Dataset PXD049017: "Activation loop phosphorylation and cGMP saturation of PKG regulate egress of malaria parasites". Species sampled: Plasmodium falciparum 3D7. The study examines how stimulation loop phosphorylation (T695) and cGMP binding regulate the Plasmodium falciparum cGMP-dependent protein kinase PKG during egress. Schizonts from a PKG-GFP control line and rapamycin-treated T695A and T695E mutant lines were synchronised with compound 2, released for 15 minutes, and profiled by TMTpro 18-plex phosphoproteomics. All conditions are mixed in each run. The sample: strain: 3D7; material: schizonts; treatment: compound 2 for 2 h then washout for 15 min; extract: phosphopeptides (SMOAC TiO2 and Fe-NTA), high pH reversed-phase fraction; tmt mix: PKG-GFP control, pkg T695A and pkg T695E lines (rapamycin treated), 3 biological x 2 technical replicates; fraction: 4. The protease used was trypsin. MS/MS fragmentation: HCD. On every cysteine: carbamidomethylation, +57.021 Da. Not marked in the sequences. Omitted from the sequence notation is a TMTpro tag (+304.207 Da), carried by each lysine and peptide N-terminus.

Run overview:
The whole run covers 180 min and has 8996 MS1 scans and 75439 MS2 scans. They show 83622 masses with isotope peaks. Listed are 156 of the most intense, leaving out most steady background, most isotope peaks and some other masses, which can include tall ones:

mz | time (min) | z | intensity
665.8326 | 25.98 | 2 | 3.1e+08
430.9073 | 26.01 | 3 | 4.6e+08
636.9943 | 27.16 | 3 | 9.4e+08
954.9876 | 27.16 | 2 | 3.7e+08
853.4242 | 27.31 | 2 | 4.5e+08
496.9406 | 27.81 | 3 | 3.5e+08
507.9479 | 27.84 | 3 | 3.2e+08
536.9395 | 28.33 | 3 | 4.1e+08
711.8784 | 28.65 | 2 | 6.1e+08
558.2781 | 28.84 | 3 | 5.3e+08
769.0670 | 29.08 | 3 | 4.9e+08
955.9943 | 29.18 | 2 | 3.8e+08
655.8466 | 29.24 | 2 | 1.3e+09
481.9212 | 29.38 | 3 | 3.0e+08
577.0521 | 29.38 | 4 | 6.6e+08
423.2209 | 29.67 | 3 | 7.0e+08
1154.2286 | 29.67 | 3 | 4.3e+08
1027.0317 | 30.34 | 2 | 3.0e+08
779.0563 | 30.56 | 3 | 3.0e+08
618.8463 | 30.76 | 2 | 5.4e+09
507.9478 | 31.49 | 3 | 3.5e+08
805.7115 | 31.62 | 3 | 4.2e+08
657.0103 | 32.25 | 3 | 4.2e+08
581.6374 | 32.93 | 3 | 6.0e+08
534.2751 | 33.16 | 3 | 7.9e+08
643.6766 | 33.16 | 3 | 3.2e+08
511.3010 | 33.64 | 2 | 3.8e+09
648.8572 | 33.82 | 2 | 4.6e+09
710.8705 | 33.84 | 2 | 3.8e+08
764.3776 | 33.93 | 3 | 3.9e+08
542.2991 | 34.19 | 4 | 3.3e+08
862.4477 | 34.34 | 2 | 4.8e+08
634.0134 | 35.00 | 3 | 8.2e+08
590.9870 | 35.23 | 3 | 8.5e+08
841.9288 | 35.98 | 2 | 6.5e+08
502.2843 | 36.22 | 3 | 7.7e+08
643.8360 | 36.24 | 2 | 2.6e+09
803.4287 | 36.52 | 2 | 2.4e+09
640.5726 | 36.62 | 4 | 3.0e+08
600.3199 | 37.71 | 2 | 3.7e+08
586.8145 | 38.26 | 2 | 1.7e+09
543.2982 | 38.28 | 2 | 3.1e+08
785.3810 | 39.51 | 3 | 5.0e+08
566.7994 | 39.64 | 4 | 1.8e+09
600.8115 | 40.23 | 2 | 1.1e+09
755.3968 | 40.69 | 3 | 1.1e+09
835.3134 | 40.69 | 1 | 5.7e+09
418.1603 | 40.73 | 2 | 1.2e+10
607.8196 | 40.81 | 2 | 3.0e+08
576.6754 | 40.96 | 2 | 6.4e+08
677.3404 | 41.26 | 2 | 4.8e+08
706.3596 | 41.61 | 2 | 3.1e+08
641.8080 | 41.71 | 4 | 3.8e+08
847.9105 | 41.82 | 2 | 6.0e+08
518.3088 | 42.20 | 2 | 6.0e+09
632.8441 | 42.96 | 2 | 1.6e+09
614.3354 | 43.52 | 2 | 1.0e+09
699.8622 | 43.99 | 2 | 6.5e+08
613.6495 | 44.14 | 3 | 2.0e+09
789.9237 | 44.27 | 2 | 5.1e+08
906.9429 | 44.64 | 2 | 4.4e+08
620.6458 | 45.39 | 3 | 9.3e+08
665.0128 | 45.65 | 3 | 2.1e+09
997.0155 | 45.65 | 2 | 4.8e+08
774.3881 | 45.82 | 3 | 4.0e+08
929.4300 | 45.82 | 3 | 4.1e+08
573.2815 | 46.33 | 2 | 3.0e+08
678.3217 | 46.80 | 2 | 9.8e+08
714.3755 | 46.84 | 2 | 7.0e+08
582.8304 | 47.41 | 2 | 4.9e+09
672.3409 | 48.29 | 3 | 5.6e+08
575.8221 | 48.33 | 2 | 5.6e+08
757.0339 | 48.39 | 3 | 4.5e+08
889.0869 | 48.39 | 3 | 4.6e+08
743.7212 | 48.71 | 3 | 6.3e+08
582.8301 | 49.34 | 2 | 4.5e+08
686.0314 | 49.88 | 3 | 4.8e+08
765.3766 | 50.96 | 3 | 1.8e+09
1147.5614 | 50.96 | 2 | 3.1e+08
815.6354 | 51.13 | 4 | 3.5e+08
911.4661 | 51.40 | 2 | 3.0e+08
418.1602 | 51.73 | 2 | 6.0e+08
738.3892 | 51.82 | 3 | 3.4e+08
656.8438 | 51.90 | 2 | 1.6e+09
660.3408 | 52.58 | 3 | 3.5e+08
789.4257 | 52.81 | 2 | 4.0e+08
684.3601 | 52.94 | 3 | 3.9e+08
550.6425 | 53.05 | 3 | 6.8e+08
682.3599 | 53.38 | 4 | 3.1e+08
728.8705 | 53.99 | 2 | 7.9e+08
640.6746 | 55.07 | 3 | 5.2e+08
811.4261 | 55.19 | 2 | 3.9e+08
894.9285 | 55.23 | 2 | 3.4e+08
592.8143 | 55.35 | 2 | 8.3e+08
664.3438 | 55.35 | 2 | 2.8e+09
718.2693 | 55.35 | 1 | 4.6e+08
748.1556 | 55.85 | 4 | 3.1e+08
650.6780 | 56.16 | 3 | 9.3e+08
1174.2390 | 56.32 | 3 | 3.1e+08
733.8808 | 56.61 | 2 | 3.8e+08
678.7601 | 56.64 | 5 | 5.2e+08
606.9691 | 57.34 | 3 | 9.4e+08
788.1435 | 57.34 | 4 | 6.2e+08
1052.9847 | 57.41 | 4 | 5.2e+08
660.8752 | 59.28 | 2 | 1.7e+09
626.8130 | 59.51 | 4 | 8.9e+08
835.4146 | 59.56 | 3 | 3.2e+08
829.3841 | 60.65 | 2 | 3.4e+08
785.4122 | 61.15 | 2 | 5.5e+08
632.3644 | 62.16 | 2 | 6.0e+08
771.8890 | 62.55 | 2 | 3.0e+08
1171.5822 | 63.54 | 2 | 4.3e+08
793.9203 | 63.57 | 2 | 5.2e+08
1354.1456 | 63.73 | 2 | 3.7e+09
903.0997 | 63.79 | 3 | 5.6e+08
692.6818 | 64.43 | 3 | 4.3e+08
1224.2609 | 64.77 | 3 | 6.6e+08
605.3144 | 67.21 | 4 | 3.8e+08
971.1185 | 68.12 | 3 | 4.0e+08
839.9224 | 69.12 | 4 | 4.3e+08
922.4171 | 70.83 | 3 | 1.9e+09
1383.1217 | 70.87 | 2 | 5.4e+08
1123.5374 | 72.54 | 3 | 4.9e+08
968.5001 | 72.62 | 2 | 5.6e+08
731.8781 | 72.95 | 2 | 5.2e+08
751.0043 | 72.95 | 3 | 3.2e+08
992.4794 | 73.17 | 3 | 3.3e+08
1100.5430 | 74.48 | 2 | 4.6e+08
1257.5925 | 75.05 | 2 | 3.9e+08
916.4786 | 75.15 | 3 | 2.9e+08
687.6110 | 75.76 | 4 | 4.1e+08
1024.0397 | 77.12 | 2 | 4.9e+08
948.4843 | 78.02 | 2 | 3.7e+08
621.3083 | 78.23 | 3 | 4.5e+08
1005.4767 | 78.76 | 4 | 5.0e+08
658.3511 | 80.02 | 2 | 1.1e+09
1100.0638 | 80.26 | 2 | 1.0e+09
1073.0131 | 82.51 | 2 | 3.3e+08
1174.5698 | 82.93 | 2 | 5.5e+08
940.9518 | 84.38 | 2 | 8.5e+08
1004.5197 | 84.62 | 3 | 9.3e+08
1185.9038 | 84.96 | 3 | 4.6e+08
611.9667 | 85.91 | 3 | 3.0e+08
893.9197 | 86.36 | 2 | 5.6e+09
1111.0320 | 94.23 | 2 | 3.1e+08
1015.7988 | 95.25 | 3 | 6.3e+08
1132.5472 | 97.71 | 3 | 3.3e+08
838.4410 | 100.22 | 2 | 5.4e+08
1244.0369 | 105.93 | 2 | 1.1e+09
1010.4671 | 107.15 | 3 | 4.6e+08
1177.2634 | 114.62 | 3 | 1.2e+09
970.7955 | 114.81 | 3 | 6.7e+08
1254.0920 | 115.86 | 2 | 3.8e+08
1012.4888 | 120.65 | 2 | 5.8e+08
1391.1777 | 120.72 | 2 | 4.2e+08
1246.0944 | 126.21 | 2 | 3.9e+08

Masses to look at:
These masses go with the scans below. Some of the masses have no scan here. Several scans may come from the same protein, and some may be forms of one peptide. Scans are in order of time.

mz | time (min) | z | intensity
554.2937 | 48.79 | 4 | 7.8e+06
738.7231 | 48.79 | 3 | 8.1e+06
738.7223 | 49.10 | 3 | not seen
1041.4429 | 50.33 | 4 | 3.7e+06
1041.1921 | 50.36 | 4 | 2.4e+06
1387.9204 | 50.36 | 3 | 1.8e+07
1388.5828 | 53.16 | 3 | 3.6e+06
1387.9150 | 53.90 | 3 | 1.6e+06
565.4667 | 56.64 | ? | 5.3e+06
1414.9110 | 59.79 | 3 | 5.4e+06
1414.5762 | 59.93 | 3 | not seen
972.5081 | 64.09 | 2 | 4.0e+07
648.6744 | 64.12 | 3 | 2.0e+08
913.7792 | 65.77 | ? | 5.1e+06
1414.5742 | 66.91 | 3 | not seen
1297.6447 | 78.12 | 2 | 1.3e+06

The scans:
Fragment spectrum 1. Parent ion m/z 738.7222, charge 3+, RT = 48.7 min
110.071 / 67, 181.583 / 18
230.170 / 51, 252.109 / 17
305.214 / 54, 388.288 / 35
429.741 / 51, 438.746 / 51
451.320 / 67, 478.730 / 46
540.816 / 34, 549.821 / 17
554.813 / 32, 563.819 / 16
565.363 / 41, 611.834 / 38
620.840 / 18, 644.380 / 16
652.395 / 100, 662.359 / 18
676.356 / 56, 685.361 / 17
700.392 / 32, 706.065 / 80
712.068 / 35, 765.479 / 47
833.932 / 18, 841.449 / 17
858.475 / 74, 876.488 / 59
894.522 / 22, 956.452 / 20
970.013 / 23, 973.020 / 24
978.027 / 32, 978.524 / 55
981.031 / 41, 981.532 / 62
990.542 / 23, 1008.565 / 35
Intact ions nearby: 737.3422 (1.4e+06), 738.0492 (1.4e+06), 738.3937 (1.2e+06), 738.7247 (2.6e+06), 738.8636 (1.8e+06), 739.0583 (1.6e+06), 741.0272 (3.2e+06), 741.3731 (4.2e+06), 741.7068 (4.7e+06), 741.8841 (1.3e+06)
Labelled peaks: y1 = 451.320; y2 = 565.363; y3 = 652.395; y4 = 765.479; y5 = 894.522; y6 = 1008.565; b5 = 956.452; b5²⁺ = 478.730; b3-H3PO4 = 644.380; b5-H3PO4 = 858.475; b5-H3PO4²⁺ = 429.741; b7-H3PO4²⁺ = 554.813; b8-H3PO4²⁺ = 611.834; b9-H3PO4²⁺ = 676.356; precursor-H3PO4³⁺ = 706.065; int. HN = 252.109; Imm-H = 110.071; intact tag = 305.214
Putative peptide: NRS(ph)VDIHNELSNK
Est. probability: 0.99

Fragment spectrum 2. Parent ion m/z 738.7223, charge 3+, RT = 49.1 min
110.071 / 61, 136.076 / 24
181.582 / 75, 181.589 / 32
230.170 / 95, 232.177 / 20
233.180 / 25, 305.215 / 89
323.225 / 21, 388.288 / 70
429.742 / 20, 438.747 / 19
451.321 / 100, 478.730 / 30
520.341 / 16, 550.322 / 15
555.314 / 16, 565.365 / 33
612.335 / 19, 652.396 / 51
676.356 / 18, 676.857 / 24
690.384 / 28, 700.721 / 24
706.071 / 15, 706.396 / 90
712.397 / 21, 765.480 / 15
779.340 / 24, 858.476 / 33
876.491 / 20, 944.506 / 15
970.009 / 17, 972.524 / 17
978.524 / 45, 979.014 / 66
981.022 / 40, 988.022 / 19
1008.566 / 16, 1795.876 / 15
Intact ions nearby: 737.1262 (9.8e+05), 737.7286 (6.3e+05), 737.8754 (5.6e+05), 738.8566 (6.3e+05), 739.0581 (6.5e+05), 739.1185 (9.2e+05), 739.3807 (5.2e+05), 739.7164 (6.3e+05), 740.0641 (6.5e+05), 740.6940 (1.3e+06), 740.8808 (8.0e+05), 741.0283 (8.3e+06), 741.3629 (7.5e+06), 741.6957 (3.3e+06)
The same precursor as scan 1 and at about the same time. The peaks in common include that scan's b5²⁺, y1, y2, y3, y4 and y6.
Labelled peaks: y1 = 451.321; y2 = 565.365; y3 = 652.396; y4 = 765.480; y6 = 1008.566; b5²⁺ = 478.730; b5-H3PO4 = 858.476; b5-H3PO4²⁺ = 429.742; b9-H3PO4²⁺ = 676.356; precursor-H3PO4³⁺ = 706.071; Imm-H = 110.071; intact tag = 305.215; b9-H3PO4²⁺ 13C = 676.857
Putative peptide: NRS(ph)VDIHNELSNK
Est. probability: 0.99

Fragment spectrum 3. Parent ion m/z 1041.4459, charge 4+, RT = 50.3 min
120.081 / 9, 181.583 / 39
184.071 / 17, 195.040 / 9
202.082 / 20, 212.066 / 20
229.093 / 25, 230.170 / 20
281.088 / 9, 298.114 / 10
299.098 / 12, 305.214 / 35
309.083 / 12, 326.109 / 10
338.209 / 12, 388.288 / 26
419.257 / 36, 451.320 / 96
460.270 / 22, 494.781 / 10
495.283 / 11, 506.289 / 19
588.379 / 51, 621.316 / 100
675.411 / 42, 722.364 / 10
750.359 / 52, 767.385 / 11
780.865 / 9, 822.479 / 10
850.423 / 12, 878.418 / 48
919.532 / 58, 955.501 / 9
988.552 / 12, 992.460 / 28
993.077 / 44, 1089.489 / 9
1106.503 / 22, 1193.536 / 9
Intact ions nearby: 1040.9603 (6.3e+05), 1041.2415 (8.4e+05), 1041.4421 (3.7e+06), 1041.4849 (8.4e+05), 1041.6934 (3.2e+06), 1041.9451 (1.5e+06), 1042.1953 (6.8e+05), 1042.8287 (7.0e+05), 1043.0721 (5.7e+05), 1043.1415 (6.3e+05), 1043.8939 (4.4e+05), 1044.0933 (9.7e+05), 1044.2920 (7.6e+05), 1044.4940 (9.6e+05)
Labelled peaks: y1 = 451.320; y2 = 588.379; y3 = 675.411; y3²⁺ = 338.209; y4 = 822.479; y5 = 919.532; y5²⁺ = 460.270; b1 = 419.257; b2 = 506.289; b3 = 621.316; b4 = 750.359; b5 = 878.418; b6 = 992.460; b7 = 1106.503; b8 = 1193.536; y6-H3PO4 = 988.552; y6-H3PO4²⁺ = 494.781; a4 = 722.364; a5 = 850.423; int. NS-H2O = 184.071; int. NS = 202.082; int. NN = 229.093; Imm-F = 120.081; intact tag = 305.214; y6-H3PO4²⁺ 13C = 495.283
Putative peptide: NSDEQNNSNNNNNNSSSSNFCSNNNS(ph)PFSHK selected as M+1
Est. probability: 0.85
Not ruled out: anything else (0.15)

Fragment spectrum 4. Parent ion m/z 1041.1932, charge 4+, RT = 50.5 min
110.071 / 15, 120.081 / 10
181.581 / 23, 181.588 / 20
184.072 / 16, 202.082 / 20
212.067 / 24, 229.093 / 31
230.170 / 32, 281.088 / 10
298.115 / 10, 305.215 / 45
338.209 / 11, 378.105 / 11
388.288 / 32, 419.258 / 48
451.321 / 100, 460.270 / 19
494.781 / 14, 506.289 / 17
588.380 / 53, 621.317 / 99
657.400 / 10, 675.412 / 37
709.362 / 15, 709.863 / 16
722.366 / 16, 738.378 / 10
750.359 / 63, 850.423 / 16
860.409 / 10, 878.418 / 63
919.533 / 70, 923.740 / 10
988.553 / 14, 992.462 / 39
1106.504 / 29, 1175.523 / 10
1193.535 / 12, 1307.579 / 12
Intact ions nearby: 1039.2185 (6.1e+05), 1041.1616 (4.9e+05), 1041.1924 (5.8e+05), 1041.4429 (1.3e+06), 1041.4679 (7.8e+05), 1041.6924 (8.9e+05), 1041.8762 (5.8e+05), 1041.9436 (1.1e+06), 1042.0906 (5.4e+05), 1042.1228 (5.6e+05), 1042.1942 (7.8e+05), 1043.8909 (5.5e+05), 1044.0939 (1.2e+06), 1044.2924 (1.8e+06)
Labelled peaks: y1 = 451.321; y2 = 588.380; y3 = 675.412; y3²⁺ = 338.209; y5 = 919.533; y5²⁺ = 460.270; b1 = 419.258; b2 = 506.289; b3 = 621.317; b4 = 750.359; b5 = 878.418; b6 = 992.462; b7 = 1106.504; b8 = 1193.535; b9 = 1307.579; y3-H2O = 657.400; y6-H3PO4 = 988.553; y6-H3PO4²⁺ = 494.781; y10-H3PO4²⁺ = 709.362; b5-H2O = 860.409; b8-H2O = 1175.523; a4 = 722.366; a5 = 850.423; int. NS-H2O = 184.072; int. NS = 202.082; int. NN = 229.093; Imm-H = 110.071; Imm-F = 120.081; intact tag = 305.215; y10-H3PO4²⁺ 13C = 709.863
Putative peptide: NSDEQNNSNNNNNNSSSSNFCSNNNS(ph)PFSHK
Est. probability: 0.98

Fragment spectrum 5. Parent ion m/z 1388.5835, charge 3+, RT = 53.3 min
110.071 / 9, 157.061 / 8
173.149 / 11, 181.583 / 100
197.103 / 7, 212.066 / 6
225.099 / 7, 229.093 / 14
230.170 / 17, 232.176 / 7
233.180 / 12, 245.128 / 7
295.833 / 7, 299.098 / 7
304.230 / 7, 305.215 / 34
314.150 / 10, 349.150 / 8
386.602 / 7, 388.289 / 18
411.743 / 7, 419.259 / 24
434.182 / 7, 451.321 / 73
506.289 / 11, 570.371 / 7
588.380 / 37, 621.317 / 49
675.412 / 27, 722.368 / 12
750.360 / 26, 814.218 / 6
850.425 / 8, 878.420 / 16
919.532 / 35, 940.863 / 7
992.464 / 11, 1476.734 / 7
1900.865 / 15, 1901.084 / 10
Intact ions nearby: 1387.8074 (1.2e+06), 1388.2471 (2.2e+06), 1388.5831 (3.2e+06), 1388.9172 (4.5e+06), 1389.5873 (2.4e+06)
Labelled peaks: y1 = 451.321; y2 = 588.380; y3 = 675.412; y4²⁺ = 411.743; y5 = 919.532; b1 = 419.259; b2 = 506.289; b3 = 621.317; b4 = 750.360; b5 = 878.420; b6 = 992.464; y2-H2O = 570.371; a4 = 722.368; a5 = 850.425; int. SH-CO = 197.103; int. SH = 225.099; int. NN = 229.093; int. PF = 245.128; int. SNF = 349.150; Imm-H = 110.071; intact tag = 305.215
Putative peptide: NSDEQNNSNNNNNNSSSSNFCSNNNS(ph)PFSHK selected as M+2
Est. probability: 0.15
Not ruled out: NSDEQNNS(ph)NNNNNN(deam)SSSSNFCSNNNSPFSHK selected as M+1 (0.05); NSDEQNNS(ph)NNNN(deam)NNSSSSNFCSNNNSPFSHK selected as M+1 (0.05); NSDEQNNS(ph)N(deam)NNNNNSSSSNFCSNNNSPFSHK selected as M+1 (0.05); anything else (0.70)

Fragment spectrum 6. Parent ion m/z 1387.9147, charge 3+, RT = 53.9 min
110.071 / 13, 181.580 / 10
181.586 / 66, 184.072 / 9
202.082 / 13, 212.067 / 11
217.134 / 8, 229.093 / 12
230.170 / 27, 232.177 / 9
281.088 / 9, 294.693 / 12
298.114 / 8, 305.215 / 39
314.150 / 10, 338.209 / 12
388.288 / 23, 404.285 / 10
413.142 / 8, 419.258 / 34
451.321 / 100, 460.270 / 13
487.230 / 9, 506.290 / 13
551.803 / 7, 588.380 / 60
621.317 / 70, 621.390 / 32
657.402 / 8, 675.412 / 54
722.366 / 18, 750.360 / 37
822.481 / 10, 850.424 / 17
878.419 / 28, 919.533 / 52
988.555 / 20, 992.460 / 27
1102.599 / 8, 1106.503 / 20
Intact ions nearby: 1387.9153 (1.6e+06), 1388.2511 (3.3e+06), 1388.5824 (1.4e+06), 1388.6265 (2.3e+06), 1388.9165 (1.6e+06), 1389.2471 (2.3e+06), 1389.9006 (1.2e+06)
The same neutral mass as scan 4, in a different charge state, but 3 min later. Shared peaks include scan 4's b6, b7, y1, y2, y3, y3²⁺, y5 and y5²⁺.
Labelled peaks: y1 = 451.321; y2 = 588.380; y2²⁺ = 294.693; y3 = 675.412; y3²⁺ = 338.209; y4 = 822.481; y5 = 919.533; y5²⁺ = 460.270; b1 = 419.258; b2 = 506.290; b3 = 621.317; b4 = 750.360; b5 = 878.419; b6 = 992.460; b7 = 1106.503; y3-H2O = 657.402; y6-H3PO4 = 988.555; y7-H3PO4 = 1102.599; y7-H3PO4²⁺ = 551.803; a4 = 722.366; a5 = 850.424; int. NS-H2O = 184.072; int. NS = 202.082; int. NN = 229.093; Imm-H = 110.071; intact tag = 305.215
Putative peptide: NSDEQNNSNNNNNNSSSSNFCSNNNS(ph)PFSHK
Est. probability: 0.90

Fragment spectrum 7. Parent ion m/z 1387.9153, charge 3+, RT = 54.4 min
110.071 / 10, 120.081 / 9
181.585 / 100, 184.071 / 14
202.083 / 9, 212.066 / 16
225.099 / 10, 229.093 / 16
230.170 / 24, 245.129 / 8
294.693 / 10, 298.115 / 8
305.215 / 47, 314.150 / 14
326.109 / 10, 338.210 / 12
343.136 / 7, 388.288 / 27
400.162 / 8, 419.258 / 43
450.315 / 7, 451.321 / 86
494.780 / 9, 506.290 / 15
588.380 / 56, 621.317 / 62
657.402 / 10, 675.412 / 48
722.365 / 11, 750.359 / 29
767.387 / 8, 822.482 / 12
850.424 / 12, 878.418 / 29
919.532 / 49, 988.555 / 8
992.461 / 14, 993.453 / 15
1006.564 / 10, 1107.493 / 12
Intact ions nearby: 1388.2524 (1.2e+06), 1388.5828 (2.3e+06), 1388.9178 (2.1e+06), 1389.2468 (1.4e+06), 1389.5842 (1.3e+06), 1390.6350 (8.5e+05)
Labelled peaks: y1 = 451.321; y2 = 588.380; y2²⁺ = 294.693; y3 = 675.412; y3²⁺ = 338.210; y4 = 822.482; y5 = 919.532; b1 = 419.258; b2 = 506.290; b3 = 621.317; b4 = 750.359; b5 = 878.418; b6 = 992.461; y3-H2O = 657.402; y6-H3PO4 = 988.555; y6-H3PO4²⁺ = 494.780; a4 = 722.365; a5 = 850.424; int. NS-H2O = 184.071; int. NS = 202.083; int. SH = 225.099; int. NN = 229.093; int. PF = 245.129; int. NNN = 343.136; Imm-H = 110.071; Imm-F = 120.081; intact tag = 305.215
Putative peptide: NSDEQNNSNNNNNNSSSSNFCSNNNS(ph)PFSHK
Est. probability: 0.35
Not ruled out: NSDEQNNS(ph)NNNNNNSSSSNFCSNNNSPFSHK (0.15); NSDEQNNSNNNNNNSSSSNFCS(ph)NNNSPFSHK (0.10); NSDEQNNSNNNNNNS(ph)SSSNFCSNNNSPFSHK (0.05); anything else (0.35)
The site of the modification is ambiguous.

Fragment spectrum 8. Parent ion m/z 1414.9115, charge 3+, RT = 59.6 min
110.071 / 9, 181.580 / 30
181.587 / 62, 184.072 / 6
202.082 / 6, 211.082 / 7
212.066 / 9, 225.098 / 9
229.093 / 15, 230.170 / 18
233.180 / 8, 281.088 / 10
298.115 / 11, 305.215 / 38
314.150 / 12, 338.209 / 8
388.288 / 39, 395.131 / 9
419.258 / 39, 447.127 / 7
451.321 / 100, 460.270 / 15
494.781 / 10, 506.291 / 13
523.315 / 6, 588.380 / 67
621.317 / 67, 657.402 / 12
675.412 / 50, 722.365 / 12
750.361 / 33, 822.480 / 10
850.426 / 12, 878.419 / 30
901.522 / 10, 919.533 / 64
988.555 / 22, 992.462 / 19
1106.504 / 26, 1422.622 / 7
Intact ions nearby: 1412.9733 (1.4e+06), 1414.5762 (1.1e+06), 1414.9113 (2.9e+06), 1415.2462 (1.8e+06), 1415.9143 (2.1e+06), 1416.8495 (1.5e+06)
Labelled peaks: y1 = 451.321; y2 = 588.380; y3 = 675.412; y3²⁺ = 338.209; y4 = 822.480; y5 = 919.533; y5²⁺ = 460.270; b1 = 419.258; b2 = 506.291; b3 = 621.317; b4 = 750.361; b5 = 878.419; b6 = 992.462; b7 = 1106.504; y3-H2O = 657.402; y5-H2O = 901.522; y6-H3PO4 = 988.555; y6-H3PO4²⁺ = 494.781; a4 = 722.365; a5 = 850.426; int. NS-H2O = 184.072; int. NS = 202.082; int. SH = 225.098; int. NN = 229.093; Imm-H = 110.071; intact tag = 305.215
Putative peptide: NSDEQNNSNNNNNNSSSSNFCS(ph)NNNS(ph)PFSHK selected as M+1
Est. probability: 0.15
Not ruled out: NSDEQNNS(ph)NNNNNNSSSSNFCSNNNS(ph)PFSHK selected as M+1 (0.15); NSDEQNNSNNNNNNS(ph)SSSNFCSNNNS(ph)PFSHK selected as M+1 (0.15); NSDEQNNSNNNNNNSSSS(ph)NFCSNNNS(ph)PFSHK selected as M+1 (0.15); anything else (0.40)
The site of the modification is ambiguous.

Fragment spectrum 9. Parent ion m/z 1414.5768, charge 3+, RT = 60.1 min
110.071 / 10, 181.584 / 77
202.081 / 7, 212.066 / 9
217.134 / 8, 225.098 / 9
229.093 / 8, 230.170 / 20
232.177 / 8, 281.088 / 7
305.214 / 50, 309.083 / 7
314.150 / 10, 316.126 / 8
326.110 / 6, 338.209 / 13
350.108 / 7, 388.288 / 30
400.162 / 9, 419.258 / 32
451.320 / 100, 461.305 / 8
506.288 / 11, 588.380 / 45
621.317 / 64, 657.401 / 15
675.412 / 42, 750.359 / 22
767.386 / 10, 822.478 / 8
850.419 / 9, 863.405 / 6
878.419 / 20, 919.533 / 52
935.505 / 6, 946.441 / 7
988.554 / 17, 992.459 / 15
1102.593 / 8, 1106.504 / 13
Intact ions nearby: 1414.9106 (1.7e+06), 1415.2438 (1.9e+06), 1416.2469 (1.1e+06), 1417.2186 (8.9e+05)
Labelled peaks: y1 = 451.320; y2 = 588.380; y3 = 675.412; y3²⁺ = 338.209; y4 = 822.478; y5 = 919.533; b1 = 419.258; b2 = 506.288; b3 = 621.317; b4 = 750.359; b5 = 878.419; b6 = 992.459; b7 = 1106.504; y3-H2O = 657.401; y6-H3PO4 = 988.554; y7-H3PO4 = 1102.593; a5 = 850.419; int. NS = 202.081; int. SH = 225.098; int. NN = 229.093; int. NNS = 316.126; Imm-H = 110.071; intact tag = 305.214
Putative peptide: NSDEQNNSNNNNNNSSSSNFCS(ph)NNNS(ph)PFSHK
Est. probability: 0.15
Not ruled out: NSDEQNNS(ph)NNNNNNSSSSNFCSNNNS(ph)PFSHK (0.15); NSDEQNNSNNNNNNS(ph)SSSNFCSNNNS(ph)PFSHK (0.15); NSDEQNNSNNNNNNSSSS(ph)NFCSNNNS(ph)PFSHK (0.15); anything else (0.40)
The site of the modification is ambiguous.

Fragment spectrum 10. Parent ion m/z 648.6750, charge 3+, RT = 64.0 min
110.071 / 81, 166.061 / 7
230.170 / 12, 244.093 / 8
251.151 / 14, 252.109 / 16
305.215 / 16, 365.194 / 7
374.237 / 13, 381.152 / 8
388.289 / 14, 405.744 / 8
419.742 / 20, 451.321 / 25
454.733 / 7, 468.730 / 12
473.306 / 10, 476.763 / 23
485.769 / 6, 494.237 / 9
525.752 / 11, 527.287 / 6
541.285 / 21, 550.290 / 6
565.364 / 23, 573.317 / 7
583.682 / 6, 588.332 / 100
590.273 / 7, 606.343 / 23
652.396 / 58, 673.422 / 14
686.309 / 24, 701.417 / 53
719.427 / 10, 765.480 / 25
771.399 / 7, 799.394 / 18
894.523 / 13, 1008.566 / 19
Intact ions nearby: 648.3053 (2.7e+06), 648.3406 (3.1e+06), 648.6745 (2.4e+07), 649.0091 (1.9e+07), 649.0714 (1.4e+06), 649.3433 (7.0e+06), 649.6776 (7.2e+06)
Relative to scan 1, the neutral mass is about 270.14 Da lighter. Shared peaks include that scan's y1, y2, y3, y4, y5 and y6. Shifted by that mass: that scan's b5 to 686.309 (b3 here).
Labelled peaks: y1 = 451.321; y2 = 565.364; y3 = 652.396; y4 = 765.480; y5 = 894.523; y6 = 1008.566; y7²⁺ = 573.317; b3 = 686.309; b4 = 799.394; b5²⁺ = 468.730; b6²⁺ = 525.752; b7²⁺ = 590.273; y4-H2O²⁺ = 374.237; b2-H3PO4 = 473.306; b3-H3PO4 = 588.332; b4-H3PO4 = 701.417; b5-H3PO4²⁺ = 419.742; b6-H3PO4²⁺ = 476.763; b7-H3PO4²⁺ = 541.285; a4 = 771.399; int. NE = 244.093; int. IH = 251.151; int. HN = 252.109; int. IHN = 365.194; int. HNE = 381.152; int. IHNE = 494.237; Imm-H = 110.071; intact tag = 305.215
Putative peptide: S(ph)VDIHNELSNK
Est. probability: 0.99

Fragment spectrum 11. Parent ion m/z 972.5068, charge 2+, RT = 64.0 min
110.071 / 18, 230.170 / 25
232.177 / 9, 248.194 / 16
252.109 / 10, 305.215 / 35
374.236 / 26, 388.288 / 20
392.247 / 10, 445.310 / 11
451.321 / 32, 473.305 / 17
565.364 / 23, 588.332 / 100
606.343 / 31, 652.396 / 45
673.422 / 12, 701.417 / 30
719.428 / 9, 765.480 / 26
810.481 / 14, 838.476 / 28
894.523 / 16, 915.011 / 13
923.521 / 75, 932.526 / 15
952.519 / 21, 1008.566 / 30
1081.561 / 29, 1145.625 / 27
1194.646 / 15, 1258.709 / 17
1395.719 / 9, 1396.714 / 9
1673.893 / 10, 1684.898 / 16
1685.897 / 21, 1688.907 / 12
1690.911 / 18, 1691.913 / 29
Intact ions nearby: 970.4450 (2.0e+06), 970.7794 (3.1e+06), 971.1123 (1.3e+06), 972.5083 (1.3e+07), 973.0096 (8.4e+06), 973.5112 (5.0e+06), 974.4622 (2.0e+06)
Same neutral mass as scan 10, in a different charge state and at about the same time. Recurring here: scan 10's y1, y2, y3, y4, y5 and y6.
Labelled peaks: y1 = 451.321; y2 = 565.364; y3 = 652.396; y4 = 765.480; y5 = 894.523; y6 = 1008.566; y7 = 1145.625; y8 = 1258.709; b2-H3PO4 = 473.305; b3-H3PO4 = 588.332; b4-H3PO4 = 701.417; b5-H3PO4 = 838.476; b6-H3PO4 = 952.519; b7-H3PO4 = 1081.561; b8-H3PO4 = 1194.646; b10-H3PO4 = 1395.719; precursor-H3PO4²⁺ = 923.521; int. HN = 252.109; Imm-H = 110.071; intact tag = 305.215; b10-H3PO4 13C = 1396.714
Putative peptide: S(ph)VDIHNELSNK
Est. probability: 0.99

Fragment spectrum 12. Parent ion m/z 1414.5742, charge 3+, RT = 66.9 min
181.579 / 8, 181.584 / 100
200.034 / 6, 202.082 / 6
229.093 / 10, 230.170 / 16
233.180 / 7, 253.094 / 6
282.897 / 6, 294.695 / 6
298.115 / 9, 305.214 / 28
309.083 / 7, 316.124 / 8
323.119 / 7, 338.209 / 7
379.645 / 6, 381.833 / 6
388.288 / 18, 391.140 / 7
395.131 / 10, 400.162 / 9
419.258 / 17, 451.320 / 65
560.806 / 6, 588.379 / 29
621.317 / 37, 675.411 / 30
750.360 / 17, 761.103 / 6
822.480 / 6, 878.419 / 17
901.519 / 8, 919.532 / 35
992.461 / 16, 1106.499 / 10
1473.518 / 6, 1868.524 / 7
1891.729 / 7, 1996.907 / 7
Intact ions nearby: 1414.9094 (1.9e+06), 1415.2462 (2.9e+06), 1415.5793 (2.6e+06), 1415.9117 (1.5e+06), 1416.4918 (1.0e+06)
Labelled peaks: y1 = 451.320; y2 = 588.379; y2²⁺ = 294.695; y3 = 675.411; y3²⁺ = 338.209; y4 = 822.480; y5 = 919.532; b1 = 419.258; b3 = 621.317; b4 = 750.360; b5 = 878.419; b6 = 992.461; b7 = 1106.499; y5-H2O = 901.519; int. NS = 202.082; int. NN = 229.093; int. NNS-H2O = 298.115; int. NNS = 316.124; intact tag = 305.214
Putative peptide: NSDEQNNS(ph)NNNNNNSSSSNFCSNNNS(ph)PFSHK
Est. probability: 0.15
Not ruled out: NSDEQNNSNNNNNNSSSSNFCS(ph)NNNS(ph)PFSHK (0.10); NSDEQNNSNNNNNNS(ph)SSSNFCSNNNS(ph)PFSHK (0.10); NSDEQNNSNNNNNNSS(ph)SSNFCSNNNS(ph)PFSHK (0.10); anything else (0.55)
The site of the modification is ambiguous.

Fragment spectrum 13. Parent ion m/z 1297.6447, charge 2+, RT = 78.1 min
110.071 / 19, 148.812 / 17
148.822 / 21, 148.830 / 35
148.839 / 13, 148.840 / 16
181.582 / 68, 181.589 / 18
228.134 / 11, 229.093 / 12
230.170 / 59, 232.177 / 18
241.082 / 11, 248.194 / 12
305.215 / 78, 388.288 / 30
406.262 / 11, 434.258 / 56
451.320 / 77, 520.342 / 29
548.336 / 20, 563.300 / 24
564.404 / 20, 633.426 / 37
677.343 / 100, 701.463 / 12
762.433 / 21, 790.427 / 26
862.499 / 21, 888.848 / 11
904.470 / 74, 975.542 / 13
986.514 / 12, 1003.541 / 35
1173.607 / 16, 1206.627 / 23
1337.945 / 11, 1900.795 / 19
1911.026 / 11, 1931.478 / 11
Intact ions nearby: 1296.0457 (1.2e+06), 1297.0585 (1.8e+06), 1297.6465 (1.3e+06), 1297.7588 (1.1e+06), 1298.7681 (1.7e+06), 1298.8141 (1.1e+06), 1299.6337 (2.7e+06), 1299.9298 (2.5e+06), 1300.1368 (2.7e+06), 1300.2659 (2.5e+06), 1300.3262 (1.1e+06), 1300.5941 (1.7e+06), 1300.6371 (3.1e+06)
Labelled peaks: y1 = 451.320; b1 = 434.258; b2 = 563.300; b3 = 677.343; b4 = 790.427; b5 = 904.470; b6 = 1003.541; y2-H3PO4 = 520.342; y3-H3PO4 = 633.426; y5-H3PO4 = 862.499; y8-H3PO4 = 1206.627; b6-NH3 = 986.514; b8-H2O = 1173.607; a1 = 406.262; a4 = 762.433; a6 = 975.542; int. NI = 228.134; intact tag = 305.215
Putative peptide: EENINVSTVNTENDIS(ph)K
Est. probability: 0.99

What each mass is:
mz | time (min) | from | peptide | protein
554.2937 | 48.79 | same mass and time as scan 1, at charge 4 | NRS(ph)VDIHNELSNK | APE1
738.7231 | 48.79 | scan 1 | NRS(ph)VDIHNELSNK | APE1
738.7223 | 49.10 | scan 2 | NRS(ph)VDIHNELSNK | APE1
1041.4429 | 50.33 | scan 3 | NSDEQNNSNNNNNNSSSSNFCSNNNS(ph)PFSHK selected as M+1 | APE1
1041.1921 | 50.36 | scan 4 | NSDEQNNSNNNNNNSSSSNFCSNNNS(ph)PFSHK | APE1
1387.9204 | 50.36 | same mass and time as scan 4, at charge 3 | NSDEQNNSNNNNNNSSSSNFCSNNNS(ph)PFSHK | APE1
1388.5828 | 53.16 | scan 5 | NSDEQNNSNNNNNNSSSSNFCSNNNS(ph)PFSHK selected as M+2 (only a guess) | APE1, if the peptide is right
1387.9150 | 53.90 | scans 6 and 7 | NSDEQNNSNNNNNNSSSSNFCSNNNS(ph)PFSHK | APE1
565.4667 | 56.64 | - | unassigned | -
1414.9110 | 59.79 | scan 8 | NSDEQNNSNNNNNNSSSSNFCS(ph)NNNS(ph)PFSHK selected as M+1 (only a guess) | APE1, if the peptide is right
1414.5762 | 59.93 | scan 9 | NSDEQNNSNNNNNNSSSSNFCS(ph)NNNS(ph)PFSHK (only a guess) | APE1, if the peptide is right
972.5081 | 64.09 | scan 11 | S(ph)VDIHNELSNK | APE1
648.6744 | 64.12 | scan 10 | S(ph)VDIHNELSNK | APE1
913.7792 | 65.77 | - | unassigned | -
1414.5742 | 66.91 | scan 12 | NSDEQNNS(ph)NNNNNNSSSSNFCSNNNS(ph)PFSHK (only a guess) | APE1, if the peptide is right
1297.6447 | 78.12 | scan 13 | EENINVSTVNTENDIS(ph)K | APE1

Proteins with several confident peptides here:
- Scans 1, 2, 3, 4, 6, 10, 11 and 13: 4 peptides of DNA-(apurinic or apyrimidinic site) endonuclease (APE1, O97240). These scans cover residues 76-106, 156-172 and 248-260 of its 617 residues. Scans 5, 7, 8, 9 and 12 may belong here too.